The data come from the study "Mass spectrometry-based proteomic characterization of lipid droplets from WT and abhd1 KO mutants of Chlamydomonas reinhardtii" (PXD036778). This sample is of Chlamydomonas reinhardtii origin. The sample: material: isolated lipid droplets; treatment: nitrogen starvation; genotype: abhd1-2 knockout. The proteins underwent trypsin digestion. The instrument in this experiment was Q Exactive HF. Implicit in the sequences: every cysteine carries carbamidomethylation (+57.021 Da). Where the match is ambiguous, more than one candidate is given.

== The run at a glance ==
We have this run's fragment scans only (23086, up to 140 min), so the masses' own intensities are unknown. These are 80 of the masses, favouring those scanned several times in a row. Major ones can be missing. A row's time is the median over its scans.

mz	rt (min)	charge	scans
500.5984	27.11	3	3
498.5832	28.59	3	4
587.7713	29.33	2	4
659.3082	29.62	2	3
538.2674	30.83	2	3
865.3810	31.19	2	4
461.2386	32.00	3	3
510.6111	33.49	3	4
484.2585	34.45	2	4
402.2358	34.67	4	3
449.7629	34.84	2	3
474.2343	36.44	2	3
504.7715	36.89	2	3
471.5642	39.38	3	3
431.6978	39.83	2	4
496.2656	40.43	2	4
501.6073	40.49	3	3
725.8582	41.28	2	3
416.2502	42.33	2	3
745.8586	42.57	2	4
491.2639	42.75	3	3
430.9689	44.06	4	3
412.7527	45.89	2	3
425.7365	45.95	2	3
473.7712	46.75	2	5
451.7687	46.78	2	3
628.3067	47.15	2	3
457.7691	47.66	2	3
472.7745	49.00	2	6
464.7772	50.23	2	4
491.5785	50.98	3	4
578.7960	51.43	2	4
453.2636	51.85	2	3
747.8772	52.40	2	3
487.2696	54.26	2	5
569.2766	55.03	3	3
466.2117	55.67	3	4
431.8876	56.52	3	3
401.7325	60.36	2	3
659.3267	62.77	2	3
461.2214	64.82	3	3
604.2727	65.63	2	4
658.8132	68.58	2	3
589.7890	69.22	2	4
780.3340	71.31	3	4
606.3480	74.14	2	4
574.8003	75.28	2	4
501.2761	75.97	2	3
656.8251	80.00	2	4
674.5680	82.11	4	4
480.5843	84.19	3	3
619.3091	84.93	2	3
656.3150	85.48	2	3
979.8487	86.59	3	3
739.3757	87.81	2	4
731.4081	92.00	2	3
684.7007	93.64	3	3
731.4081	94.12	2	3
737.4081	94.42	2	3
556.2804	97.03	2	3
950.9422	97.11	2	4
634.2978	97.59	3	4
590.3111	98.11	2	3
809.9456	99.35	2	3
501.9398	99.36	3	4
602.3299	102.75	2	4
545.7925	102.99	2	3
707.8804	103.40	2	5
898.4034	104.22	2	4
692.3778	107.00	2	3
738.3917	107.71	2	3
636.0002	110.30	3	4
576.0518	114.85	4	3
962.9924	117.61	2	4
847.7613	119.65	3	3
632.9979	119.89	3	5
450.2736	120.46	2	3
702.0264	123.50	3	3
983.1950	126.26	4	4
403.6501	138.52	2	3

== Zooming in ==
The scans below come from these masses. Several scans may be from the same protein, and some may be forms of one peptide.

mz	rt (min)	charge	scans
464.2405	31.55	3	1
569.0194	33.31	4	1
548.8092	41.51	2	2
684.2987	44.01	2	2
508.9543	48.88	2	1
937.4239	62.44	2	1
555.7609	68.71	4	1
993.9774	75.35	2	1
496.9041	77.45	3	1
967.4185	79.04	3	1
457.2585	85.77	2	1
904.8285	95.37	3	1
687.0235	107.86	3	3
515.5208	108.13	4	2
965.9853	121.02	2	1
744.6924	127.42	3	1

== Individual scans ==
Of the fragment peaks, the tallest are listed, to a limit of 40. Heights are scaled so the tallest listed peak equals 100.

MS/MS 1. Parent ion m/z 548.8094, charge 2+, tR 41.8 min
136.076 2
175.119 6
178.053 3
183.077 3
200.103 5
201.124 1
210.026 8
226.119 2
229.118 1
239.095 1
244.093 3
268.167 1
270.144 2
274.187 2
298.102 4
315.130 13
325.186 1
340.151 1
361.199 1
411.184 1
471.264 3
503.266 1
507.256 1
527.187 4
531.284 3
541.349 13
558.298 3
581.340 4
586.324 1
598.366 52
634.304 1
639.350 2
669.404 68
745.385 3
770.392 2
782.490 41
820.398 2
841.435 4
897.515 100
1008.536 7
Ranked matches:
1) AQDLAGPAVVR [very strong]
Ions assigned: 175.119 = y(1); 274.187 = y(2); 541.349 = y(5); 598.366 = y(6); 669.404 = y(7); 782.490 = y(8); 897.515 = y(9); 200.103 = b(2); 315.130 = b(3); 581.340 = y(6)-NH3; 183.077 = b(2)-NH3; 298.102 = b(3)-NH3; 411.184 = b(4)-NH3; 201.124 = int(DL-CO); 226.119 = int(AGP); 229.118 = int(DL); 244.093 = int(QD); 268.167 = int(PAV); 325.186 = int(GPAV)

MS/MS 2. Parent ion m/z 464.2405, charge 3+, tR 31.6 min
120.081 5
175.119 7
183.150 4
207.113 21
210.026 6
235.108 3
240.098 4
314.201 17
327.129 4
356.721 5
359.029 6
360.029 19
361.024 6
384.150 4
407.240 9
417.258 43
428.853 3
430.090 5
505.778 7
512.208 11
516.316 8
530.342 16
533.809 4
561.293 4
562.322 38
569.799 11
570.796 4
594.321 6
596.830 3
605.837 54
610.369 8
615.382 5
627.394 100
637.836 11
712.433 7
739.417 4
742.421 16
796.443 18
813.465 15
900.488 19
Ranked matches:
1) SFQQSADPIGGKR [very strong]
Ions assigned: 175.119 = y(1); 417.258 = y(4); 530.342 = y(5); 627.394 = y(6); 314.201 = y(6)²⁺; 742.421 = y(7); 813.465 = y(8); 900.488 = y(9); 235.108 = b(2); 610.369 = y(6)-NH3; 505.778 = y(10)-H2O²⁺; 569.799 = y(11)-H2O²⁺; 207.113 = a(2); 120.081 = F immonium

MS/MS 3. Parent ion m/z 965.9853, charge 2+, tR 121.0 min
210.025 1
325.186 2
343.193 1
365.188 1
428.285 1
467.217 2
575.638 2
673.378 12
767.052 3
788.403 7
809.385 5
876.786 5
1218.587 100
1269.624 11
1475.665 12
Ranked matches:
1) LGTALEQPAFDDFLTHR [strong]
Ions assigned: 673.378 = y(5); 788.403 = y(6); 1218.587 = y(10); 1475.665 = y(12); 343.193 = b(4); 325.186 = b(4)-H2O

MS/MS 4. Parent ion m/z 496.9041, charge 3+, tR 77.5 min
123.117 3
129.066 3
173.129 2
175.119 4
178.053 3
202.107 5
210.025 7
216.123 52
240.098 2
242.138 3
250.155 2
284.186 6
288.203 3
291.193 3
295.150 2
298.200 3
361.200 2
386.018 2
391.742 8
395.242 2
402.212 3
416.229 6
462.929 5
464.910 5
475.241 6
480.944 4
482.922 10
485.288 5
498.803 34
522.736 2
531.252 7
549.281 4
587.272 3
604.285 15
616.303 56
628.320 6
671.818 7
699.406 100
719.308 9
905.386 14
Ranked matches:
1) EQGLRWDENWR [very strong]
Ions assigned: 175.119 = y(1); 361.200 = y(2); 475.241 = y(3); 604.285 = y(4); 719.308 = y(5); 905.386 = y(6); 531.252 = y(7)²⁺; 616.303 = y(9)²⁺; 522.736 = y(7)-NH3²⁺; 671.818 = y(10)-NH3²⁺; 240.098 = b(2)-H2O

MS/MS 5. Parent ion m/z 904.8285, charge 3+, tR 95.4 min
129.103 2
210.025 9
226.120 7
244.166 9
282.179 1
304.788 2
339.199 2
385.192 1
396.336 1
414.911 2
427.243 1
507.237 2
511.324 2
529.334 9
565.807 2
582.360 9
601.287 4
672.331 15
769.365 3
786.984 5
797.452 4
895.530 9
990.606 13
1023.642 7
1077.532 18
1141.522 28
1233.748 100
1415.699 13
Ranked matches:
1) VEDTRAPPM(+15.99)QPQLPLKVVDAGPLPK [strong]
Ions assigned: 244.166 = y(2); 511.324 = y(5); 582.360 = y(6); 895.530 = y(9); 1233.748 = y(12); 601.287 = b(5); 672.331 = b(6); 385.192 = b(7)²⁺; 507.237 = b(9)²⁺; 1141.522 = b(10); 129.103 = y(1)-H2O; 1077.532 = b(10)-CH4SO; 226.120 = int(QP); 339.199 = int(PQL)

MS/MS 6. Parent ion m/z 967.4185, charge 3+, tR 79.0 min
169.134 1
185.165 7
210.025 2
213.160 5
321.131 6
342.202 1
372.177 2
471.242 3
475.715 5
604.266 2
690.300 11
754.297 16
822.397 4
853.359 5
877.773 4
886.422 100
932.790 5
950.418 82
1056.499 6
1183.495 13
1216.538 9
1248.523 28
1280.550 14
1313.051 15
Ranked matches:
1) VIEEFCDQGDREAACGLPVSAM(+15.99)CNR [strong]
Ions assigned: 754.297 = y(6); 853.359 = y(7); 950.418 = y(8); 475.715 = y(8)²⁺; 1280.550 = y(11); 213.160 = b(2); 342.202 = b(3); 471.242 = b(4); 690.300 = y(6)-CH4SO; 886.422 = y(8)-CH4SO; 185.165 = a(2); 372.177 = int(IEE)

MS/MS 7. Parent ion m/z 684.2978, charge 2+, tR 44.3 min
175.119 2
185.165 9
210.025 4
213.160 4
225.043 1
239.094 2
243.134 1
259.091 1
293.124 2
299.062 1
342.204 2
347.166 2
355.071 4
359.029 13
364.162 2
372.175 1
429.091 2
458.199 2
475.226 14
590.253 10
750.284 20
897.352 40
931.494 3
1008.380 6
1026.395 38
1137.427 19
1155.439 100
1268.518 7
Ranked matches:
1) VIEEFCDQGDR [very strong]
Ions assigned: 175.119 = y(1); 347.166 = y(3); 475.226 = y(4); 590.253 = y(5); 750.284 = y(6); 897.352 = y(7); 1026.395 = y(8); 1155.439 = y(9); 1268.518 = y(10); 213.160 = b(2); 342.204 = b(3); 458.199 = y(4)-NH3; 1008.380 = y(8)-H2O; 1137.427 = y(9)-H2O; 185.165 = a(2); 243.134 = int(IE); 259.091 = int(EE); 372.175 = int(IEE)

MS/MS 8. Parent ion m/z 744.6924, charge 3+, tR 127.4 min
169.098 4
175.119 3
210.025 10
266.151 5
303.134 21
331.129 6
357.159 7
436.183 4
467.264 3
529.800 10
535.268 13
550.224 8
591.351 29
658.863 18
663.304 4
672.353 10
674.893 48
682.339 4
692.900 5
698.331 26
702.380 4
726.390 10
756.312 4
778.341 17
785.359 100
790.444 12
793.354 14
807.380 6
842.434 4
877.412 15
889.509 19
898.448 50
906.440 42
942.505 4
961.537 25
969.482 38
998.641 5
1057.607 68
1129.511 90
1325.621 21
Ranked matches:
1) VVDM(+15.99)FGAGLPVCALSYSCIR picked at isotope +1 [strong]
Ions assigned: 175.119 = y(1); 535.268 = y(4); 698.331 = y(5); 785.359 = y(6); 898.448 = y(7); 969.482 = y(8); 1129.511 = y(9); 1325.621 = y(11); 793.354 = b(8); 906.440 = b(9); 877.412 = y(16)-NH3²⁺; 357.159 = int(PVC)

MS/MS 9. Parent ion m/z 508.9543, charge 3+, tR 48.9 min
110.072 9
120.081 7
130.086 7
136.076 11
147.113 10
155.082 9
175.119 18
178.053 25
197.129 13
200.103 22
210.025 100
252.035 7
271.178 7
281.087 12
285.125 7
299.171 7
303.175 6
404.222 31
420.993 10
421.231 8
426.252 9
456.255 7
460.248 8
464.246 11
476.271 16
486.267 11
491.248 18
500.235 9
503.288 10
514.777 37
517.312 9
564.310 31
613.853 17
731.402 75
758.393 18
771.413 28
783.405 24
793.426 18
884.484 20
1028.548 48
Ranked matches:
1) GAAVVVGSLDGRGPAAK [very strong]
Ions assigned: 147.113 = y(1); 771.413 = y(8); 884.484 = y(9); 486.267 = y(10)²⁺; 1028.548 = y(11); 514.777 = y(11)²⁺; 564.310 = y(12)²⁺; 613.853 = y(13)²⁺; 200.103 = b(3); 299.171 = b(4); 130.086 = y(1)-NH3; 271.178 = y(3)-H2O

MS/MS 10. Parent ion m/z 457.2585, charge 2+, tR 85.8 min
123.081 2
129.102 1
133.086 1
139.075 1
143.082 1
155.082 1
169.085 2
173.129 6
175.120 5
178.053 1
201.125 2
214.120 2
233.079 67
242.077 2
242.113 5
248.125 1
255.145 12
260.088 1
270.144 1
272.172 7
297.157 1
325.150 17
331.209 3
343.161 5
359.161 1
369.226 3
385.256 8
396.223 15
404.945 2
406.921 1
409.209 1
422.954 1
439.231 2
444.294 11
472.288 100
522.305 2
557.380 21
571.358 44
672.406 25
Ranked matches: unassigned

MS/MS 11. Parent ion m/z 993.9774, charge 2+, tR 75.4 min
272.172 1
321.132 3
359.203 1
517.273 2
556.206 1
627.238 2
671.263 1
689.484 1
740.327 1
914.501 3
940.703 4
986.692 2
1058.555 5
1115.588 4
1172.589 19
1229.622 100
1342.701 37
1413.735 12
Ranked matches:
1) GGTGADDALGGGGSGGGLLSASPR [strong]
Ions assigned: 272.172 = y(2); 359.203 = y(3); 517.273 = y(5); 914.501 = y(10); 1058.555 = y(12); 1115.588 = y(13); 1172.589 = y(14); 1229.622 = y(15); 1342.701 = y(16); 1413.735 = y(17); 556.206 = b(7)-H2O; 627.238 = b(8)-H2O; 740.327 = b(9)-H2O

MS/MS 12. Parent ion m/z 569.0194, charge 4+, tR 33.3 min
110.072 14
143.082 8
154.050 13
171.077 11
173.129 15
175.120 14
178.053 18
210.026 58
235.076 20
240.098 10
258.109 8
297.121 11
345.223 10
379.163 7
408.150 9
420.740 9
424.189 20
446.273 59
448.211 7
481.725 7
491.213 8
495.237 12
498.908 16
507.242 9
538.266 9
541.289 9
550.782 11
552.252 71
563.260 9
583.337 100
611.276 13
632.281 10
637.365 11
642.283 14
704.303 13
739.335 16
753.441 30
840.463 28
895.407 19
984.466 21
Ranked matches:
1) SM(+15.99)SLAAQDHSSAGSSSGLHTGLR [strong]
Ions assigned: 175.120 = y(1); 345.223 = y(3); 446.273 = y(4); 583.337 = y(5); 753.441 = y(7); 840.463 = y(8); 420.740 = y(8)²⁺; 235.076 = b(2); 171.077 = b(2)-CH4SO; 258.109 = b(3)-CH4SO; 110.072 = H immonium

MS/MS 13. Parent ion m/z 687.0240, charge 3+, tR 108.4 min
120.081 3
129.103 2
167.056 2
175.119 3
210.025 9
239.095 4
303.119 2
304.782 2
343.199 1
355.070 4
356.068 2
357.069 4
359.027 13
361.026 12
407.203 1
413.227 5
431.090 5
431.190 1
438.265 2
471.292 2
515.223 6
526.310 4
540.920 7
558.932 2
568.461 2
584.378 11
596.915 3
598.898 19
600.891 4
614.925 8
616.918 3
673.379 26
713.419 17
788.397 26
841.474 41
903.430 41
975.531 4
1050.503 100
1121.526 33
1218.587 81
Relative to scan 3, the neutral mass is about 128.09 Da heavier. The peaks in common include that scan's y(5), y(6) and y(10). Moved by the same mass: that scan's b(4) to 471.292 (b(5) here).
Ranked matches:
1) KLGTALEQPAFDDFLTHR [very strong]
Ions assigned: 175.119 = y(1); 413.227 = y(3); 526.310 = y(4); 673.379 = y(5); 788.397 = y(6); 903.430 = y(7); 1050.503 = y(8); 1121.526 = y(9); 1218.587 = y(10); 471.292 = b(5); 584.378 = b(6); 713.419 = b(7); 841.474 = b(8); 343.199 = int(LGTA); 431.190 = int(PAFD); 120.081 = F immonium

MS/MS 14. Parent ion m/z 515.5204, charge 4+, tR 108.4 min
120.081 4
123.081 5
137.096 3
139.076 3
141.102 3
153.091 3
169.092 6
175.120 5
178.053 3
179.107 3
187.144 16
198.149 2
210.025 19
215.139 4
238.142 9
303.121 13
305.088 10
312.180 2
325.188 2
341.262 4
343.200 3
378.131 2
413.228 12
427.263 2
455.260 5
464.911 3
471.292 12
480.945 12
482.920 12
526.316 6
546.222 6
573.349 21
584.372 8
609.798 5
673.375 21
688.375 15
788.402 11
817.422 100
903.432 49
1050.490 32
The same neutral mass as scan 13, at another charge and at about the same time. The peaks in common include scan 13's b(6), y(1), y(3), y(4), y(5), y(6), y(7) and y(8).
Ranked matches:
1) KLGTALEQPAFDDFLTHR [very strong]
Ions assigned: 175.120 = y(1); 312.180 = y(2); 413.228 = y(3); 526.316 = y(4); 673.375 = y(5); 788.402 = y(6); 903.432 = y(7); 1050.490 = y(8); 609.798 = y(10)²⁺; 471.292 = b(5); 584.372 = b(6); 141.102 = b(3)-H2O²⁺; 343.200 = int(LGTA); 378.131 = int(FDD); 546.222 = int(PAFDD); 120.081 = F immonium

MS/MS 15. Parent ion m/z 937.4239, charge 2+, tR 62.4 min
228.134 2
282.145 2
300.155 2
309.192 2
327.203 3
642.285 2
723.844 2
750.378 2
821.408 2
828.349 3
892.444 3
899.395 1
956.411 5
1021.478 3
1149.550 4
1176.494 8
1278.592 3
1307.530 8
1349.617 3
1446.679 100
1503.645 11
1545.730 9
Ranked matches:
1) EVAAPVMGYGAGETEQQH [strong]
Ions assigned: 642.285 = y(5); 828.349 = y(7); 899.395 = y(8); 956.411 = y(9); 1176.494 = y(11); 1307.530 = y(12); 1503.645 = y(14); 300.155 = b(3); 282.145 = b(3)-H2O
Probable second peptide in the scan: QVVVPAEQEAATAASTSGR, 2+, precursor 936.48. Ions: 228.134 = b(2); 327.203 = b(3); 750.378 = y(8); 821.408 = y(9); 892.444 = y(10); 1149.550 = y(12); 1278.592 = y(13); 1446.679 = y(15)

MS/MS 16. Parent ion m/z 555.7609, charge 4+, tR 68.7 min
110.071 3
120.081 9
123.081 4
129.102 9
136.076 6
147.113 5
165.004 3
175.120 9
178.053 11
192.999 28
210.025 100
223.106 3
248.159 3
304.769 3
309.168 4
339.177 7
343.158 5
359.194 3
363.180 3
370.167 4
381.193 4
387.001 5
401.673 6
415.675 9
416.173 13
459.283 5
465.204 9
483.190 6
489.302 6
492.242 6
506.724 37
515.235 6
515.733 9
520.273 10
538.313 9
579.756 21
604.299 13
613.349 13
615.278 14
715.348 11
Ranked matches:
1) RGDGHFCVTQAMQQDLQTK [strong]
Ions assigned: 147.113 = y(1); 248.159 = y(2); 489.302 = y(4); 415.675 = b(7)²⁺; 465.204 = b(8)²⁺; 515.733 = b(9)²⁺; 579.756 = b(10)²⁺; 615.278 = b(11)²⁺; 129.102 = y(1)-H2O; 359.194 = y(3)-NH3; 715.348 = y(6)-NH3; 506.724 = b(9)-H2O²⁺; 110.071 = H immonium; 120.081 = F immonium

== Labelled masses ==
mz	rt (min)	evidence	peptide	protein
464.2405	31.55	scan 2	SFQQSADPIGGKR	DUF676 domain-containing protein (A0A2K3DRS6)
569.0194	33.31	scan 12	SM(+15.99)SLAAQDHSSAGSSSGLHTGLR	DUF676 domain-containing protein (A0A2K3DRS6)
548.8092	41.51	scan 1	AQDLAGPAVVR	DUF676 domain-containing protein (A0A2K3DRS6)
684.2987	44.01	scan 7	VIEEFCDQGDR	Phosphodiesterase (A0A2K3D180)
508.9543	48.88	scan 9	GAAVVVGSLDGRGPAAK	DUF676 domain-containing protein (A0A2K3DRS6)
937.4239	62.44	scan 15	EVAAPVMGYGAGETEQQH	Glycosyltransferase subfamily 4-like N-terminal domain-containing protein (A0A2K3D3T2)
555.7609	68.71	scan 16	RGDGHFCVTQAMQQDLQTK	Glycosyltransferase subfamily 4-like N-terminal domain-containing protein (A0A2K3D3T2)
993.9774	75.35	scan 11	GGTGADDALGGGGSGGGLLSASPR	DUF676 domain-containing protein (A0A2K3DRS6)
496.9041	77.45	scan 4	EQGLRWDENWR	Glycosyltransferase subfamily 4-like N-terminal domain-containing protein (A0A2K3D3T2)
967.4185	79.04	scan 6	VIEEFCDQGDREAACGLPVSAM(+15.99)CNR	Phosphodiesterase (A0A2K3D180)
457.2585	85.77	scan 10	unassigned	-
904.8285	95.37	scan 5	VEDTRAPPM(+15.99)QPQLPLKVVDAGPLPK	Phosphodiesterase (A0A2K3D180)
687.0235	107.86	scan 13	KLGTALEQPAFDDFLTHR	Glycosyltransferase subfamily 4-like N-terminal domain-containing protein (A0A2K3D3T2)
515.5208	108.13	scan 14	KLGTALEQPAFDDFLTHR	Glycosyltransferase subfamily 4-like N-terminal domain-containing protein (A0A2K3D3T2)
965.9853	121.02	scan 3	LGTALEQPAFDDFLTHR	Glycosyltransferase subfamily 4-like N-terminal domain-containing protein (A0A2K3D3T2)
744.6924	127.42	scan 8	VVDM(+15.99)FGAGLPVCALSYSCIR picked at isotope +1	Glycosyltransferase subfamily 4-like N-terminal domain-containing protein (A0A2K3D3T2)

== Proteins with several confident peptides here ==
- Scans 1, 2, 9, 11 and 12: 5 peptides of DUF676 domain-containing protein (CHLRE_05g233850v5, A0A2K3DRS6). These scans cover residues 316-328, 360-376, 548-570, 772-795 and 911-921 of its 1035 residues.
- Scans 3, 4, 8, 13, 14, 15 and 16: 6 peptides of Glycosyltransferase subfamily 4-like N-terminal domain-containing protein (CHLRE_12g516550v5, A0A2K3D3T2). These scans cover residues 72-90, 120-137, 297-316 and 364-392 of its 392 residues.
- Scans 5, 6 and 7: 3 peptides of Phosphodiesterase (CHLRE_13g603000v5, A0A2K3D180). These scans cover residues 343-367 and 457-481 of its 484 residues.